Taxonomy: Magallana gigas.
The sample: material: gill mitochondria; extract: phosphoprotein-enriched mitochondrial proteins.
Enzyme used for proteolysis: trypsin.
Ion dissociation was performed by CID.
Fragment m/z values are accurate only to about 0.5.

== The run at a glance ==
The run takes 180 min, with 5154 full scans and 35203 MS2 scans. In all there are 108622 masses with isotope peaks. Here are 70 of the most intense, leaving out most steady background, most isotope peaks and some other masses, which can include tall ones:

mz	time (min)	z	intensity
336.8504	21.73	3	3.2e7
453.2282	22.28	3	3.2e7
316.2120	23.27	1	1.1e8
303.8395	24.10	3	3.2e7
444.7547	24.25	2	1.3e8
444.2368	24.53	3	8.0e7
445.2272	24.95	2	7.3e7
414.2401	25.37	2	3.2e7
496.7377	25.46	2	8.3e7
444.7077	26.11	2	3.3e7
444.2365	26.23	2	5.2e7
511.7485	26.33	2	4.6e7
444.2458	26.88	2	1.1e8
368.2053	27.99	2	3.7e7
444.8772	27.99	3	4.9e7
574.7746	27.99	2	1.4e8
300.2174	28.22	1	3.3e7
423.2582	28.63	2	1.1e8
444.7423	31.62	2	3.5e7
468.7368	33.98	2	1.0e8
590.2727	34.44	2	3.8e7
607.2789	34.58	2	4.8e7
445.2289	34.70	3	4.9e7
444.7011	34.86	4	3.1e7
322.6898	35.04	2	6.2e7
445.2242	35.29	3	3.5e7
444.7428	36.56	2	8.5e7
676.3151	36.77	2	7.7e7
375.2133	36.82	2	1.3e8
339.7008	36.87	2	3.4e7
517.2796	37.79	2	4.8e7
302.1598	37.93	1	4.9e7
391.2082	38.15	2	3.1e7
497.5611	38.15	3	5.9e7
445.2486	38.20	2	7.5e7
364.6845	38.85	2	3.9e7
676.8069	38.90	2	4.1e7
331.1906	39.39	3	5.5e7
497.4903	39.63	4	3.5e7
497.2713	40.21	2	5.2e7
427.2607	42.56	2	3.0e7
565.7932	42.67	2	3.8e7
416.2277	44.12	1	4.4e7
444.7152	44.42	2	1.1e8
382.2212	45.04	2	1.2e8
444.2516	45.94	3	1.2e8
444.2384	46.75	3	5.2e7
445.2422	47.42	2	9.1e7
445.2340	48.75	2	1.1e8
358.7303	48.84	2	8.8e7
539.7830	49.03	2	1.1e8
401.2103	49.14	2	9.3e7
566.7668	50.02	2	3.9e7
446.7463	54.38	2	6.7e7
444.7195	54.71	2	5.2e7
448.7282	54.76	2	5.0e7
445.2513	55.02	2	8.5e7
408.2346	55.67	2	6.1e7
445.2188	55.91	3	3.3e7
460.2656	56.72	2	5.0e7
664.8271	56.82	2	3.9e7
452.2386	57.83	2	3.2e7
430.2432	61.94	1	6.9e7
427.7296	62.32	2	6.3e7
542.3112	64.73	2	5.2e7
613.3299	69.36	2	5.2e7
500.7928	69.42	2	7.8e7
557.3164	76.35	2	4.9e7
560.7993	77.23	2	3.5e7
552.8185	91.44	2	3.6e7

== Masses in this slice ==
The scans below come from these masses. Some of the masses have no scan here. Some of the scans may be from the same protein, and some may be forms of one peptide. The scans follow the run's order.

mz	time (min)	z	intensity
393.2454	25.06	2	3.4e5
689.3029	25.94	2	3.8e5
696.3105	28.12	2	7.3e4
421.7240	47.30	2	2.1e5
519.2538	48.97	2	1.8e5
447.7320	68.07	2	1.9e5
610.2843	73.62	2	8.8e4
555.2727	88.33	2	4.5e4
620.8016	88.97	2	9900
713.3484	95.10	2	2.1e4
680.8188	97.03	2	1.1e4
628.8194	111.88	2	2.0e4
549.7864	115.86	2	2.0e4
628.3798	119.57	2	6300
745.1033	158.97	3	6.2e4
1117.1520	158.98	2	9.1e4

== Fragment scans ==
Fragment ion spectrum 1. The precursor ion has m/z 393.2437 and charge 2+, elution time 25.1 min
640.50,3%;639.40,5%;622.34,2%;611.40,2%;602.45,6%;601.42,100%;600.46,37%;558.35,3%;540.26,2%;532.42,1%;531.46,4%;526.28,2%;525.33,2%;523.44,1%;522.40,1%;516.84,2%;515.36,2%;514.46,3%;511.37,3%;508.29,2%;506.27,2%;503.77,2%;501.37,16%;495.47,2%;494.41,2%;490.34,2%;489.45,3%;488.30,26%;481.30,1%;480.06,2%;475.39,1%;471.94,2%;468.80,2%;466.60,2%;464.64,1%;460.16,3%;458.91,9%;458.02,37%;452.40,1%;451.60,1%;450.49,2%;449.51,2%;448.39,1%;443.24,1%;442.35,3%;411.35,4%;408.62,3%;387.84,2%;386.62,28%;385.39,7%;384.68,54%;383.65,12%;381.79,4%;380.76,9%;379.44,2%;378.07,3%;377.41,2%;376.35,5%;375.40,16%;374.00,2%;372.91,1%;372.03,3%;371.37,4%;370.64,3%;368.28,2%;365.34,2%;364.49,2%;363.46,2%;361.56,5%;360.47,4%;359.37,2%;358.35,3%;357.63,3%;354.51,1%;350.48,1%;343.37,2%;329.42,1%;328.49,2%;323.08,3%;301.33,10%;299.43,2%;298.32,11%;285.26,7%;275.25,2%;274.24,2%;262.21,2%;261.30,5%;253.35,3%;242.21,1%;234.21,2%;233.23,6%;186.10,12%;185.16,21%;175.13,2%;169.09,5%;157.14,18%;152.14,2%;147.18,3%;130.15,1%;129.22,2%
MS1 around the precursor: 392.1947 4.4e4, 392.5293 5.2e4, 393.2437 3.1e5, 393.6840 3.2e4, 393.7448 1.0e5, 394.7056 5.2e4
Annotated peaks: nothing assigned
Hits: unidentified

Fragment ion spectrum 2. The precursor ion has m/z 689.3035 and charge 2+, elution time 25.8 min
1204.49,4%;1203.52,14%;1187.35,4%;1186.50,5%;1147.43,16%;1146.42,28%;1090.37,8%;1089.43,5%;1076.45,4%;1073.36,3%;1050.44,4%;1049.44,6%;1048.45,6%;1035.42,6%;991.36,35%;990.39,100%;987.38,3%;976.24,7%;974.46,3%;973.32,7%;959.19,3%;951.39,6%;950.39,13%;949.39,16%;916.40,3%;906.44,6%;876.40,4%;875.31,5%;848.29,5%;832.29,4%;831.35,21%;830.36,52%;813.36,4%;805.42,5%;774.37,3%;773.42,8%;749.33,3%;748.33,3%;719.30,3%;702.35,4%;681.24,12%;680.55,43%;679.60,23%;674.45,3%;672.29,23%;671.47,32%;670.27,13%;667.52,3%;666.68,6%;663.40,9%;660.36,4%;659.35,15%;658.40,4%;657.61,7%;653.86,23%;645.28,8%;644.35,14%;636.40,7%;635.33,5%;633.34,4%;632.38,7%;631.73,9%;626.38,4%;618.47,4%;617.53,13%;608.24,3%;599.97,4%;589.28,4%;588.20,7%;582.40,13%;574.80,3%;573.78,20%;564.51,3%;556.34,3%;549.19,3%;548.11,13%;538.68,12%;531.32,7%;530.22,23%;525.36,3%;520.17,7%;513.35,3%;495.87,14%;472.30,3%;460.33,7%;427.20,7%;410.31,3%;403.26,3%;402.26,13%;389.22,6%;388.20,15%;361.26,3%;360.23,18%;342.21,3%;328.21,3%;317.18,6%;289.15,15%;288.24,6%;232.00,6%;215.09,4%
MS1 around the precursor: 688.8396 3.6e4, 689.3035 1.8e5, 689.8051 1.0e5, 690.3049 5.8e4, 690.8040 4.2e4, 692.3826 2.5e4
Annotated peaks: {"y2": 288.24, "y3": 402.26, "y5": 659.35, "y6": 773.42, "y7": 830.36, "y8": 990.39, "y8^2+": 495.87, "y9": 1089.43, "y10": 1146.42, "y10^2+": 573.78, "y11^2+": 653.86, "b2": 232.00, "b3": 289.15, "b4": 388.20, "b5": 548.11, "b7": 719.30, "b8": 848.29, "b9": 976.24, "b10": 1090.37, "b11": 1203.52, "y4-NH3": 513.35, "y7-NH3": 813.36, "b10-NH3": 1073.36, "b11-NH3": 1186.50, "a4": 360.23, "a5": 520.17, "y4 or b5-H2O": 530.22, "parent-H2O^2+": 680.55, "y3 M+1": 403.26, "b5 M+1": 549.19, "y5 M+1": 660.36, "y6 M+1": 774.37, "y8 M+1": 991.36, "y10 M+1": 1147.43, "b11-NH3 M+1": 1187.35, "b11 M+1": 1204.49}
Hits: {"AC[+57.0215]GVC[+57.0215]GNEQNIR": "almost certain, 99%"}

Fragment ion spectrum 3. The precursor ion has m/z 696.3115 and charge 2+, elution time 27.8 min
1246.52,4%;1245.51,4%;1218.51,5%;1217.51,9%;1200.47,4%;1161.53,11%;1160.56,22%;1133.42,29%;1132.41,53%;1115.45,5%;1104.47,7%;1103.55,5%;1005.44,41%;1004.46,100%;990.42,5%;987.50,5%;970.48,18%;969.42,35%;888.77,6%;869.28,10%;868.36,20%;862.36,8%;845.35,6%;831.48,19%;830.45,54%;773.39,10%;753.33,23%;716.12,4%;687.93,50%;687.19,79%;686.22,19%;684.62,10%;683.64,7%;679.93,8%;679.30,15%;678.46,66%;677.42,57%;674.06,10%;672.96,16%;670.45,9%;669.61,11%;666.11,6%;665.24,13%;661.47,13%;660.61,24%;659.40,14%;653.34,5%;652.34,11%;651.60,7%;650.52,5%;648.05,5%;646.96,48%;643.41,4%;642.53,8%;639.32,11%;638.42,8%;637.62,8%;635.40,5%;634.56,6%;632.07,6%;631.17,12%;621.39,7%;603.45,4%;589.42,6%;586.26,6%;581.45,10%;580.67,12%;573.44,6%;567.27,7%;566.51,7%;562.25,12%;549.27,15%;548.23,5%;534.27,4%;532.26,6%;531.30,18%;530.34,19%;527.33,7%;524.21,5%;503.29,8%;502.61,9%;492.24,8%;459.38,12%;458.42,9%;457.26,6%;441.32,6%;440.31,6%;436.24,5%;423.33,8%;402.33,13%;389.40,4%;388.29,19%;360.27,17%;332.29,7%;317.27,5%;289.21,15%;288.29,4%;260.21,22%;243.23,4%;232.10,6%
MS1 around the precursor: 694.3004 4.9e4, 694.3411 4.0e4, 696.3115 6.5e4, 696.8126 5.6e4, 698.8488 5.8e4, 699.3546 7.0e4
Relative to scan 2, the neutral mass is about 14.02 Da heavier. Recurring here: that scan's b2, b3, b4, y2, y3, y5, y6 and y7. Moved by the same mass: that scan's b5 to 562.25, b8 to 862.36, b9 to 990.42, b10 to 1104.47, b11 to 1217.51.
Annotated peaks: {"y2": 288.29, "y3": 402.33, "y4": 530.34, "y5": 659.40, "y6": 773.39, "y7": 830.45, "y8": 1004.46, "y9": 1103.55, "y10": 1160.56, "b2": 232.10, "b3": 289.21, "b4": 388.29, "b5": 562.25, "b8": 862.36, "b9": 990.42, "b10": 1104.47, "b11": 1217.51, "y8-NH3": 987.50, "b8-NH3": 845.35, "b11-NH3": 1200.47, "a4": 360.27, "a5": 534.27, "parent-H2O^2+": 687.19, "b4 M+1": 389.40, "y7 M+1": 831.48, "y8 M+1": 1005.44, "y10 M+1": 1161.53, "b11 M+1": 1218.51}
Hits: {"AC[+57.0215]GVC[+71.0371]GNEQNIR": "highly likely, 90%"}

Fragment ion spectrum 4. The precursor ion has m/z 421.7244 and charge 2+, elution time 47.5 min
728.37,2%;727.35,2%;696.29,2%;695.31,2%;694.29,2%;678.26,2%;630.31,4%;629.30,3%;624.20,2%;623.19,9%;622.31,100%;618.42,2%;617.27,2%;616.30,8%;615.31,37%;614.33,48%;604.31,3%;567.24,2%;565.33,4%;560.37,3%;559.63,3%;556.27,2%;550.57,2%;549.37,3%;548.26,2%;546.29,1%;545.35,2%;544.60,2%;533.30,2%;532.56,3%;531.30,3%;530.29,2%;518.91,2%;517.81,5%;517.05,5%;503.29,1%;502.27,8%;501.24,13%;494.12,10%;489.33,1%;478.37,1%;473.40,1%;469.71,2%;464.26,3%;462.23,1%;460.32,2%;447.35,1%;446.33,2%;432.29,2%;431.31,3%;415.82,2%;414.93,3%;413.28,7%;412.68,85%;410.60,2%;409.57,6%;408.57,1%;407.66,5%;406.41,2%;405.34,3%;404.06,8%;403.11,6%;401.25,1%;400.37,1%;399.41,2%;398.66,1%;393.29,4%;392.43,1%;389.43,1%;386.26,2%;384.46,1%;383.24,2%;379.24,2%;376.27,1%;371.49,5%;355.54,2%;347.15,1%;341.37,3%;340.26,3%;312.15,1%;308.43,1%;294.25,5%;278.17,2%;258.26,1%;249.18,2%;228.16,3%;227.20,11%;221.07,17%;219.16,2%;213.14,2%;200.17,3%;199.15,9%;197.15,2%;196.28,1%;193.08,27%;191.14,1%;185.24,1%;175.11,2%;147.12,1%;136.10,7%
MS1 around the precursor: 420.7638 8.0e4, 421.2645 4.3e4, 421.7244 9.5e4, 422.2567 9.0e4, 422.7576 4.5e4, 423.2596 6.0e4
Annotated peaks: {"y2": 294.25, "y3": 393.29, "y4": 464.26, "y5": 565.33, "y6": 622.31, "b2": 221.07, "b3": 278.17, "b6": 549.37, "b7": 696.29, "y6-H2O": 604.31, "b6-H2O": 531.30, "a2": 193.08, "parent-H2O^2+": 412.68, "imm(Y)": 136.10, "y6 M+1": 623.19}
Hits: {"GYGTAVFK": "almost certain, 99%"}

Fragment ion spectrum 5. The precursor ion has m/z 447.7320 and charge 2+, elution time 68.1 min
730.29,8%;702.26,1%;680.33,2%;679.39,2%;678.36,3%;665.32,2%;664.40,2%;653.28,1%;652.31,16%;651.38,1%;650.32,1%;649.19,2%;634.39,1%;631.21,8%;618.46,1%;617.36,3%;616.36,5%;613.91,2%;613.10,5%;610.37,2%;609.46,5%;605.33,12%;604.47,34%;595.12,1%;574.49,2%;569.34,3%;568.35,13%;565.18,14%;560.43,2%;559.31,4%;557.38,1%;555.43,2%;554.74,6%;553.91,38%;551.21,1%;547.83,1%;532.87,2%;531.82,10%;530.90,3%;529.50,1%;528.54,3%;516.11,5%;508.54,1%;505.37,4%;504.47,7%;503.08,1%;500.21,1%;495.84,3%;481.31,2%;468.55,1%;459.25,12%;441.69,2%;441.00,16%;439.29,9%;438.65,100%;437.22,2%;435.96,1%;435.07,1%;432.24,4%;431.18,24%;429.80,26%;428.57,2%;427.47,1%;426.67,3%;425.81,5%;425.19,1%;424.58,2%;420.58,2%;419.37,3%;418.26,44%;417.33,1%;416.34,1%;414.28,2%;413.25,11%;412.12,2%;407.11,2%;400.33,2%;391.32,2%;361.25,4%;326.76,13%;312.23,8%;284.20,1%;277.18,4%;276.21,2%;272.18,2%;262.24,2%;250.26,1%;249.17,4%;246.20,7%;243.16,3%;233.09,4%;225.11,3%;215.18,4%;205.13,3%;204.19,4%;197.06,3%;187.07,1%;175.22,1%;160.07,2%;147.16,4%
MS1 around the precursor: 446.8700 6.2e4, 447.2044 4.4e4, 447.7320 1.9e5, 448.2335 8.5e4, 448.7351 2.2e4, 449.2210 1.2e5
Annotated peaks: {"y1": 147.16, "y2": 246.20, "y3": 361.25, "y4": 418.26, "y5": 565.18, "y6": 652.31, "y6^2+": 326.76, "b2": 243.16, "b6": 649.19, "b2-H2O": 225.11, "b3-H2O": 312.23, "b4-H2O": 459.25, "b6-H2O": 631.21, "b7-H2O": 730.29, "a2": 215.18, "parent-H2O^2+": 438.65, "y4 M+1": 419.37, "b6 M+1": 650.32, "y6 M+1": 653.28}
Hits: {"ELSFGDVK": "almost certain, 99%"}

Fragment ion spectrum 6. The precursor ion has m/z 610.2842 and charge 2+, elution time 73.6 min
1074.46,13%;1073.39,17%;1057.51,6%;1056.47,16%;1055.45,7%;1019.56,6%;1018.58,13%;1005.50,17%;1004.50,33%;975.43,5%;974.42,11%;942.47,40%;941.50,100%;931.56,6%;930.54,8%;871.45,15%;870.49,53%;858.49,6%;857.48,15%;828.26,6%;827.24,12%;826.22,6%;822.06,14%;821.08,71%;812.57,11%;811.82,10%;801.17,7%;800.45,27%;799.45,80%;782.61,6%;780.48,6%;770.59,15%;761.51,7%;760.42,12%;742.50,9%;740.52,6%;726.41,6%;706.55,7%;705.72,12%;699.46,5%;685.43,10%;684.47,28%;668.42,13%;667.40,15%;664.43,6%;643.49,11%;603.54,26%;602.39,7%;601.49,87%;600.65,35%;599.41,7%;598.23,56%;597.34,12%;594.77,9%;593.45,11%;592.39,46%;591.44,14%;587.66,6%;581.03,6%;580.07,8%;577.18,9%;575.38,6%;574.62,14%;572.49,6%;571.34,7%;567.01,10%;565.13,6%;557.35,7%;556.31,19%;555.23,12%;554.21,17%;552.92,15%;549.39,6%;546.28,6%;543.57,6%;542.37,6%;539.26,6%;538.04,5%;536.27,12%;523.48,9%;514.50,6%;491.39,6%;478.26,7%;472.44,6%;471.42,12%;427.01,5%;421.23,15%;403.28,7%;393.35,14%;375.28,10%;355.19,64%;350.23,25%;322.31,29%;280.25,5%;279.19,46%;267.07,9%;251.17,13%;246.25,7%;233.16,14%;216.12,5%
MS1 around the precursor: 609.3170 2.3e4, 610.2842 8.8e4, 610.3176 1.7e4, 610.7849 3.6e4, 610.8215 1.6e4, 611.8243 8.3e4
Annotated peaks: {"y2": 246.25, "y3": 393.35, "y4": 556.31, "y5": 684.47, "y6": 799.45, "y7": 870.49, "y8": 941.50, "y8^2+": 471.42, "b2": 279.19, "b3": 350.23, "b4": 421.23, "b5": 536.27, "b6": 664.43, "b7": 827.24, "b8": 974.42, "b9": 1073.39, "y3-H2O": 375.28, "y4-NH3": 539.26, "y5-NH3": 667.40, "b4-H2O": 403.28, "b9-H2O": 1055.45, "a2": 251.17, "y9 or b9-NH3": 1056.47, "parent-H2O^2+": 601.49, "y4 M+1": 557.35, "y5 M+1": 685.43, "y6 M+1": 800.45, "b7 M+1": 828.26, "y7 M+1": 871.45, "y8 M+1": 942.47, "b8 M+1": 975.43, "b9 M+1": 1074.46}
Hits: {"YDAADQYFVK": "almost certain, 99%"}

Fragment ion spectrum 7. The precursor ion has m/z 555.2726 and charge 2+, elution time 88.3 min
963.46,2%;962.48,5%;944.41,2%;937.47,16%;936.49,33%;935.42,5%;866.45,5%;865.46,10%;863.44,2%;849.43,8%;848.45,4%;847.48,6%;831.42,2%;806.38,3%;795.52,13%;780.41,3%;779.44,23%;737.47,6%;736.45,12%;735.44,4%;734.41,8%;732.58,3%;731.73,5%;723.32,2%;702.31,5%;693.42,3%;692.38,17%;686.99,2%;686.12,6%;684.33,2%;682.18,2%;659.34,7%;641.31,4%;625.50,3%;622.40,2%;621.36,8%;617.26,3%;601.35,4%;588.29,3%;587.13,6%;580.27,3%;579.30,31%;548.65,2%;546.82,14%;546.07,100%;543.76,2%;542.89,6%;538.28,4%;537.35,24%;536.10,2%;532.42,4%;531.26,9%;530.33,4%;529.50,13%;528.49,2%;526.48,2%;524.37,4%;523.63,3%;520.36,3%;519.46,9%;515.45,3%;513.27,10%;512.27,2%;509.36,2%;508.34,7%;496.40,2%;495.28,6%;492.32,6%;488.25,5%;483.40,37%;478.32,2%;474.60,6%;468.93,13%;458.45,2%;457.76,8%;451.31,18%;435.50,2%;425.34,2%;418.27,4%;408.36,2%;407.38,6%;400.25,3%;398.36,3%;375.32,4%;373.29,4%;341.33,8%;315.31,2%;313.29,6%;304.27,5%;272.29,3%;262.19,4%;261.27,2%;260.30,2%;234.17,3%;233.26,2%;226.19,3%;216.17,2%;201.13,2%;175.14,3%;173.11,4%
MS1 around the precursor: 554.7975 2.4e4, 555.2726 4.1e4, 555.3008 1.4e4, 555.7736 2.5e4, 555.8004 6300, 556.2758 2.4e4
Annotated peaks: {"y1": 175.14, "y2": 304.27, "y3": 451.31, "y4": 579.30, "y5": 692.38, "y6": 779.44, "y7^2+": 483.40, "b4": 418.27, "b5": 531.26, "b6": 659.34, "b7": 806.38, "b8": 935.42, "b4-H2O": 400.25, "b5-H2O": 513.27, "b6-H2O": 641.31, "parent-H2O^2+": 546.07, "b5 M+1": 532.42, "y4 M+1": 580.27, "y5 M+1": 693.42, "y6 M+1": 780.41}
Hits: {"GSWSLQFER": "almost certain, 99%"}

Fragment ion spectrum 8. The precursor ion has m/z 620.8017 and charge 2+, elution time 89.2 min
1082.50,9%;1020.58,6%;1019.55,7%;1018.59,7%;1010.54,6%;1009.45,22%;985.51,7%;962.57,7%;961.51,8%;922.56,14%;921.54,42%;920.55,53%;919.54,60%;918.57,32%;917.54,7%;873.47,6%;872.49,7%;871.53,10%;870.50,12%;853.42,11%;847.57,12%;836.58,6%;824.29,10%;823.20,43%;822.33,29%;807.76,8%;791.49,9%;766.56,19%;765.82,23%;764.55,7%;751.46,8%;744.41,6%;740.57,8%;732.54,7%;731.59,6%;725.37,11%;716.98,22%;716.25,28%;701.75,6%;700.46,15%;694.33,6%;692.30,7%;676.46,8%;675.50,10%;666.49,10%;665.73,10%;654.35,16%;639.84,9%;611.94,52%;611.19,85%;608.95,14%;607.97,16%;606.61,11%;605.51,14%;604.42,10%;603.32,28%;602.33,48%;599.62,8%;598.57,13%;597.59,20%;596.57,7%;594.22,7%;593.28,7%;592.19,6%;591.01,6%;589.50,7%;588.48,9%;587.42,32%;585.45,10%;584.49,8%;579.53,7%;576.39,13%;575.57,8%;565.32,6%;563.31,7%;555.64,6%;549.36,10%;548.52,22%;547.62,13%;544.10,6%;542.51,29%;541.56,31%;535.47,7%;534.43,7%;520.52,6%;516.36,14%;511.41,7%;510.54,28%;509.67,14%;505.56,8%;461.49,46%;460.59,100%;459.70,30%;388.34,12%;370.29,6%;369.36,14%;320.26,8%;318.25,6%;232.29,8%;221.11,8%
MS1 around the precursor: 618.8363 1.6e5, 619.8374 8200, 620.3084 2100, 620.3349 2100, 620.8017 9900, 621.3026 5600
Annotated peaks: {"y2": 232.29, "y4": 388.34, "y5": 516.36, "y6": 587.42, "y7": 700.46, "y8": 847.57, "b4": 541.56, "b5": 654.35, "b6": 725.37, "b7": 853.42, "b9": 1009.45, "y6 M+1": 588.48}
Hits: {"DDYFIAQGVGR": "highly likely, 90%"}

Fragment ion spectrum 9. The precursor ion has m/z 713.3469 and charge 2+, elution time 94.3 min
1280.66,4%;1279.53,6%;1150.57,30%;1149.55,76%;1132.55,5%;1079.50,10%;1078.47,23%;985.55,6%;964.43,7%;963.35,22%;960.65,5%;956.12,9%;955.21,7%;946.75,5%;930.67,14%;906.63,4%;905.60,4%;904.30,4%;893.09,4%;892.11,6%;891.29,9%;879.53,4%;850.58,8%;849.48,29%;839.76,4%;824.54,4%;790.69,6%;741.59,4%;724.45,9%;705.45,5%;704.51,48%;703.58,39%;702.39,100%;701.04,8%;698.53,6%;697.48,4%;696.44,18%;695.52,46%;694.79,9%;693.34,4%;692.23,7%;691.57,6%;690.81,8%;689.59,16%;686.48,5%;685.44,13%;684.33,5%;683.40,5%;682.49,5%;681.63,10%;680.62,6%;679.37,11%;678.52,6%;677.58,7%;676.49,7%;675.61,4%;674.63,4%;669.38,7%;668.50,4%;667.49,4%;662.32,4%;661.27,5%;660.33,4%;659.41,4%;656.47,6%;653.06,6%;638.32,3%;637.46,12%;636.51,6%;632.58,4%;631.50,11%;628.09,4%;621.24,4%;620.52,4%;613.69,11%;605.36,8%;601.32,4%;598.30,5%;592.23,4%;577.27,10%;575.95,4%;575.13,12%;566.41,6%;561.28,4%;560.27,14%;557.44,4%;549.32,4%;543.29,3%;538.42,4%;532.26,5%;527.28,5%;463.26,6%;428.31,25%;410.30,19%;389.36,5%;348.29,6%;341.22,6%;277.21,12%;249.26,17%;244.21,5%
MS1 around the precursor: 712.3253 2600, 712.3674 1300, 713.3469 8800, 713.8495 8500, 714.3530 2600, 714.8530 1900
Annotated peaks: {"y3": 389.36, "y5": 605.36, "y6": 702.39, "y7": 849.48, "y8": 963.35, "y9": 1078.47, "y10": 1149.55, "b2": 277.21, "b3": 348.29, "b4": 463.26, "b5": 577.27, "b6": 724.45, "b11": 1279.53, "y6-H2O": 684.33, "y6-NH3": 685.44, "b5-NH3": 560.27, "a2": 249.26, "a5": 549.32, "parent-H2O^2+": 704.51, "b5-NH3 M+1": 561.28, "y6-NH3 M+1": 686.48, "y6 M+1": 703.58, "y7 M+1": 850.58, "y8 M+1": 964.43, "y9 M+1": 1079.50, "b11 M+1": 1280.66}
Hits: {"YLADNFPSELEK": "almost certain, 99%"}

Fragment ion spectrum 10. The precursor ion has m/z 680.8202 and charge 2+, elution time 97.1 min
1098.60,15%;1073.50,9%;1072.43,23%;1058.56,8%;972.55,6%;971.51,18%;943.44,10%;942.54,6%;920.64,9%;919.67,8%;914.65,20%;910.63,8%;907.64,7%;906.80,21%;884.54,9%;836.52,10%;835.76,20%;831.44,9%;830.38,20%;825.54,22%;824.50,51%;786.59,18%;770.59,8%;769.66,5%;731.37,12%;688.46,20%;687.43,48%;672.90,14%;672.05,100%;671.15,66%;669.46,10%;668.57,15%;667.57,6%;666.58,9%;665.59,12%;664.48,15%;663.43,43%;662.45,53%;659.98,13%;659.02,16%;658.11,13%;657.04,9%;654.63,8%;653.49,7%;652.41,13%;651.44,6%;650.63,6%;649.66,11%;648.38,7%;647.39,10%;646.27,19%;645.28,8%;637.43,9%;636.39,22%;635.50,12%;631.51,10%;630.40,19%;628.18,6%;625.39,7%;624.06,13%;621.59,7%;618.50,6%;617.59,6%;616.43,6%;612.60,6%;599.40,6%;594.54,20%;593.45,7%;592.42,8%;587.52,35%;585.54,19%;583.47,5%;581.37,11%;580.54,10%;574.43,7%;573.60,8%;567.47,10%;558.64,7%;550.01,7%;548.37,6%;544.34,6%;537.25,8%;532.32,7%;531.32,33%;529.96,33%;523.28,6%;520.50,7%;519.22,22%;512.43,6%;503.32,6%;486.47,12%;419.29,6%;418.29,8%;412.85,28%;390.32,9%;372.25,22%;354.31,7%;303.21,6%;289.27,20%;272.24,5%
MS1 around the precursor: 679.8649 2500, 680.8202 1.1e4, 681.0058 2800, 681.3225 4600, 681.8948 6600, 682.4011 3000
Annotated peaks: {"y2": 289.27, "y3": 418.29, "y4": 531.32, "y5": 630.40, "y6": 687.43, "y7": 824.50, "y7^2+": 412.85, "y8": 971.51, "y8^2+": 486.47, "y9": 1058.56, "y9^2+": 529.96, "y10^2+": 594.54, "b2": 303.21, "b4": 537.25, "b6": 731.37, "b7": 830.38, "b8": 943.44, "b9": 1072.43, "y2-NH3": 272.24, "b3-H2O": 372.25, "b4-H2O": 519.22, "parent-H2O^2+": 672.05, "y4 M+1": 532.32, "y5 M+1": 631.51, "y6 M+1": 688.46, "y7 M+1": 825.54, "b7 M+1": 831.44, "y8 M+1": 972.55, "b9 M+1": 1073.50}
Hits: {"[+42.0106]-MESFHGVLENR": "almost certain, 99%"}

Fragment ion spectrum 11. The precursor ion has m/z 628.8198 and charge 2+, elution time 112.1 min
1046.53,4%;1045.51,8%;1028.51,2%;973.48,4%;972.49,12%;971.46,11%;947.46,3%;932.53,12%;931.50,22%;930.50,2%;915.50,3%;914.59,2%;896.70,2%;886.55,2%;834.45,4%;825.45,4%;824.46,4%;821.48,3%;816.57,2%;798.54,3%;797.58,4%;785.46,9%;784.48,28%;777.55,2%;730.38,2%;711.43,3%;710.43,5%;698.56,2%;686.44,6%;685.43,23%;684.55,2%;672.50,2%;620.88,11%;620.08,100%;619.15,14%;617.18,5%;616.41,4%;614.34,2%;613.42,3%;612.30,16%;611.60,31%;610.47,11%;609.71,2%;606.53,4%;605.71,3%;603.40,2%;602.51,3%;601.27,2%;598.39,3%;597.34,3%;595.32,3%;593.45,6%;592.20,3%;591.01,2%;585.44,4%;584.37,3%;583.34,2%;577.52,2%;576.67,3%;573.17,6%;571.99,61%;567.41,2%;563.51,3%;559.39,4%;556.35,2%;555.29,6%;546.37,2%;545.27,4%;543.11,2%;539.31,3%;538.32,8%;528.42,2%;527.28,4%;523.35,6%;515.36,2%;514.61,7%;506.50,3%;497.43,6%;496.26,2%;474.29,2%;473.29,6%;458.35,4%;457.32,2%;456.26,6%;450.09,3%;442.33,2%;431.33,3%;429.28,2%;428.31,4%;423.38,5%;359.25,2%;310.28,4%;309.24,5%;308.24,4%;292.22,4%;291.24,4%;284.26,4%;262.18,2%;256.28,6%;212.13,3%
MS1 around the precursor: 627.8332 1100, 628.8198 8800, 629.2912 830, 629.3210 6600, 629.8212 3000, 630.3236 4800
Annotated peaks: {"y3": 423.38, "y4": 538.32, "y5": 685.43, "y6": 784.48, "y7": 931.50, "y8": 1045.51, "y9^2+": 571.99, "b2": 212.13, "b4": 473.29, "b7": 834.45, "b8": 947.46, "y2-H2O": 292.22, "y8-NH3": 1028.51, "b3-H2O": 308.24, "b3-NH3": 309.24, "b4-NH3": 456.26, "b5-NH3": 555.29, "b8-NH3": 930.50, "parent-H2O^2+": 620.08, "b4-NH3 M+1": 457.32, "b4 M+1": 474.29, "y4 M+1": 539.31, "b5-NH3 M+1": 556.35, "y5 M+1": 686.44, "y6 M+1": 785.46, "y7 M+1": 932.53, "y8 M+1": 1046.53}
Hits: {"NPNFVFDIYK": "almost certain, 99%"}

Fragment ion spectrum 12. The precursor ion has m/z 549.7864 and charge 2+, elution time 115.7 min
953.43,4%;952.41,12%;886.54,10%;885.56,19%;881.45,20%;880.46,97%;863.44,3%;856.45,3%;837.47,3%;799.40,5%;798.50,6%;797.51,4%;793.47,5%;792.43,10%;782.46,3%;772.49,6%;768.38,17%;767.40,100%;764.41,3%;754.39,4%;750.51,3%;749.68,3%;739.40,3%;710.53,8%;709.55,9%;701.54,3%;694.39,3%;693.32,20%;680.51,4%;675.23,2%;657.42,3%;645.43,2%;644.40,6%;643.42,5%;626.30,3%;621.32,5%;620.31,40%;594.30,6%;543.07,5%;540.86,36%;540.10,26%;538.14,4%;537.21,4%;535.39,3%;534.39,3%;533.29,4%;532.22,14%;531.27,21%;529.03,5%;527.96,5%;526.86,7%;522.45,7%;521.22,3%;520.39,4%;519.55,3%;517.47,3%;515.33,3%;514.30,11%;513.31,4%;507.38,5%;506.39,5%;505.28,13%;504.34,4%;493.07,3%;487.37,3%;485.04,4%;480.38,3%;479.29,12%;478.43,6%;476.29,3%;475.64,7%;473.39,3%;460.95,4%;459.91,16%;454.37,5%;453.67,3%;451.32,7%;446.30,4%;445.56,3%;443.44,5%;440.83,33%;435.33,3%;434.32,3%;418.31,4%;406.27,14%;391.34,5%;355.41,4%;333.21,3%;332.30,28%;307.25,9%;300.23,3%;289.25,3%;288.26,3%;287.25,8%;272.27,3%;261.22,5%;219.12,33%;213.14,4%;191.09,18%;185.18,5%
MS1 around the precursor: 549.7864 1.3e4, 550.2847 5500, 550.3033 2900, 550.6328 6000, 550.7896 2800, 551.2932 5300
Annotated peaks: {"y2": 307.25, "y3": 406.27, "y4": 505.28, "y5": 620.31, "y6": 767.40, "y7": 880.46, "y7^2+": 440.83, "y8^2+": 514.30, "b2": 219.12, "b3": 332.30, "b4": 479.29, "b5": 594.30, "b6": 693.32, "b7": 792.43, "b8": 952.41, "y7-NH3": 863.44, "a2": 191.09, "parent-H2O^2+": 540.86, "b4 M+1": 480.38, "y4 M+1": 506.39, "y5 M+1": 621.32, "b6 M+1": 694.39, "y6 M+1": 768.38, "b7 M+1": 793.47, "y7 M+1": 881.45, "b8 M+1": 953.43}
Hits: {"AFLFDVVC[+57.0215]K": "almost certain, 99%"}

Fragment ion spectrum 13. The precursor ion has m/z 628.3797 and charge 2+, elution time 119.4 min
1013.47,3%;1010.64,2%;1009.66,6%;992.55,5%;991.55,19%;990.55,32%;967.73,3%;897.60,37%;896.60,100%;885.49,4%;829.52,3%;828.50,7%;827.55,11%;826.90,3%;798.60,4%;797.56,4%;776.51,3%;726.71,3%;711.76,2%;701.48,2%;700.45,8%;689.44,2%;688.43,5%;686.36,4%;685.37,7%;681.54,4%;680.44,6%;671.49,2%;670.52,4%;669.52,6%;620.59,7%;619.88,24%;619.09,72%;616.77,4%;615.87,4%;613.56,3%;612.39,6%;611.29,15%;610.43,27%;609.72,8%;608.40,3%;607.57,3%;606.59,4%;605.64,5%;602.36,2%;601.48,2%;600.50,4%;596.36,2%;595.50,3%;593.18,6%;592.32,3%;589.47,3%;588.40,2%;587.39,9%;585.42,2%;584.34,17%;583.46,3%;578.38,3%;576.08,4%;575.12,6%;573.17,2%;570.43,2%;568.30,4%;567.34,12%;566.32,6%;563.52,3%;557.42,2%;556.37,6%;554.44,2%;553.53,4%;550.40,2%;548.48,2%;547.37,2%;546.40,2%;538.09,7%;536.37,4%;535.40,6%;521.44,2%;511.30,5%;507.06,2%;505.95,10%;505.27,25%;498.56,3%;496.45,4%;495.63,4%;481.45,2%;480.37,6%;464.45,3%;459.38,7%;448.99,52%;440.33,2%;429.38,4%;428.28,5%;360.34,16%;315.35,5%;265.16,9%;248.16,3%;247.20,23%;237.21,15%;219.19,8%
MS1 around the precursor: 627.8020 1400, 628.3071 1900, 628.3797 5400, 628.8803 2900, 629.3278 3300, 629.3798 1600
Annotated peaks: {"y4": 459.38, "y5": 587.39, "y6": 700.45, "y8": 896.60, "y8^2+": 448.99, "y9": 1009.66, "y9^2+": 505.27, "b2": 247.20, "b3": 360.34, "b5": 556.37, "b6": 669.52, "b7": 797.56, "b9": 967.73, "a2": 219.19, "parent-H2O^2+": 619.09, "b5 M+1": 557.42, "y5 M+1": 588.40, "y6 M+1": 701.48, "y8 M+1": 897.60, "y9 M+1": 1010.64}
Hits: {"VFIPVLQGLNR": "highly likely, 85%", "something unlisted": "less likely, 15%"}

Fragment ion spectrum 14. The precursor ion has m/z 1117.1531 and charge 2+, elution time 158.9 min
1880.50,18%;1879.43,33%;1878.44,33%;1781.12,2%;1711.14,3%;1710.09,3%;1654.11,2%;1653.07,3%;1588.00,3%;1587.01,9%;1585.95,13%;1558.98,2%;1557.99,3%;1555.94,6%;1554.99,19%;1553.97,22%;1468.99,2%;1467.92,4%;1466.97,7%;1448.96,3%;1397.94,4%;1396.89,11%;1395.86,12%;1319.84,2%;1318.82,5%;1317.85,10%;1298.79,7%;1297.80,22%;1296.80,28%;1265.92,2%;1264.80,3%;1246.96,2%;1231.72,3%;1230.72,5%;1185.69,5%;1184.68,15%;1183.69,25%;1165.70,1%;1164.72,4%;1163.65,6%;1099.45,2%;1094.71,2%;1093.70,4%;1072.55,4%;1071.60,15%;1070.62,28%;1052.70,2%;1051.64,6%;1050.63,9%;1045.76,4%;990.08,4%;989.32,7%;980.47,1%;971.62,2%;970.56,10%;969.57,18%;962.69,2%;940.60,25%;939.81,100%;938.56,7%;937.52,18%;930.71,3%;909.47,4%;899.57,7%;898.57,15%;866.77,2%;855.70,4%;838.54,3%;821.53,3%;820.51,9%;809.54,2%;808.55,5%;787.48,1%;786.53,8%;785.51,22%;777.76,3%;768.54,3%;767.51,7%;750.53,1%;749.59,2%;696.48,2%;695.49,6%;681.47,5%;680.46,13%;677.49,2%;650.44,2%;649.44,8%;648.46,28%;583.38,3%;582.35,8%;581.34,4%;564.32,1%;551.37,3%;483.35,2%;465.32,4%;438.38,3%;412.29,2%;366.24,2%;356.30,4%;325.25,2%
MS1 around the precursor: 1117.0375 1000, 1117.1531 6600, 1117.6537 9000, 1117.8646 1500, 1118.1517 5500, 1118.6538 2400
Annotated peaks: {"y4": 438.38, "y5": 551.37, "y6": 648.46, "y7": 785.51, "y8": 898.57, "y9": 969.57, "y10": 1070.62, "y11": 1183.69, "y12": 1296.80, "y13": 1395.86, "y14": 1466.97, "y15": 1553.97, "y16": 1653.07, "y17": 1710.09, "y17^2+": 855.70, "y18": 1781.12, "y19^2+": 939.81, "y20^2+": 989.32, "y21^2+": 1045.76, "b3": 356.30, "b6": 581.34, "b7": 680.46, "b8": 767.51, "b9": 838.54, "b10": 937.52, "b11": 1050.63, "b12": 1163.65, "b13": 1264.80, "b16": 1585.95, "b9-H2O": 820.51, "b14-H2O": 1317.85, "a16": 1557.99, "y6 M+1": 649.44, "b7 M+1": 681.47, "y7 M+1": 786.53, "b9-H2O M+1": 821.53, "y8 M+1": 899.57, "b10 M+1": 938.56, "y9 M+1": 970.56, "b11 M+1": 1051.64, "y10 M+1": 1071.60, "b12 M+1": 1164.72, "y11 M+1": 1184.68, "b13 M+1": 1265.92, "y12 M+1": 1297.80, "y13 M+1": 1396.89, "y14 M+1": 1467.92, "y15 M+1": 1554.99, "b16 M+1": 1587.01, "y16 M+1": 1654.11, "y17 M+1": 1711.14}
Hits: {"[+42.0106]-TLVPAGVSAVIITALHPLGYAK": "almost certain, 99%"}

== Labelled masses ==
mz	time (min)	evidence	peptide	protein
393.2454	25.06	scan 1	unknown	-
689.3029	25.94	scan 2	AC[+57.0215]GVC[+57.0215]GNEQNIR	Metalloendopeptidase (A0A8W8IUD6)
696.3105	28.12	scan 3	AC[+57.0215]GVC[+71.0371]GNEQNIR	Metalloendopeptidase (A0A8W8IUD6)
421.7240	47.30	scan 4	GYGTAVFK	N-acetyltransferase ats1 (K1R7W1)
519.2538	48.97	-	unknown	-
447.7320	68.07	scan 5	ELSFGDVK	Metalloendopeptidase (A0A8W8IUD6)
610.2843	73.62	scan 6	YDAADQYFVK	a variant or close relative of Metalloendopeptidase (A0A8W8IUD6)
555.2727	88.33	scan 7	GSWSLQFER	Radial spoke head protein 9 homolog (A0A8W8ICW5)
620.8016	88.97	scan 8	DDYFIAQGVGR	Radial spoke head protein 9 homolog (A0A8W8ICW5)
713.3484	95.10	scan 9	YLADNFPSELEK	Uncharacterized protein (A0A8W8MUH8)
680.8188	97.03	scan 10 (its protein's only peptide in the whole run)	[+42.0106]-MESFHGVLENR	Apple domain-containing protein (A0A8W8M2Z3) (rests on one peptide)
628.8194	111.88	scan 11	NPNFVFDIYK	Plexin-A2 (A0A8W8LSA4)
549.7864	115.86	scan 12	AFLFDVVC[+57.0215]K	Ras-related GTP-binding protein C (A0A8W8NGW2)
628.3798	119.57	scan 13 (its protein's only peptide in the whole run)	VFIPVLQGLNR	Ubiquitin conjugation factor E4 B (K1QPD6) (rests on one peptide)
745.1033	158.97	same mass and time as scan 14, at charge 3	[+42.0106]-TLVPAGVSAVIITALHPLGYAK	Mitochondrial carrier-like protein 2 (A0A8W8J9Q1)
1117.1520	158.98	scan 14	[+42.0106]-TLVPAGVSAVIITALHPLGYAK	Mitochondrial carrier-like protein 2 (A0A8W8J9Q1)

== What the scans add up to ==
- Scans 2, 3, 5 and 6: 3 peptides of Metalloendopeptidase (A0A8W8IUD6, Magallana gigas) or of its close relatives.
- Scans 7 and 8: 2 peptides of Radial spoke head protein 9 homolog (A0A8W8ICW5, Magallana gigas). These scans cover residues 55-65 and 243-251 of its 295 residues.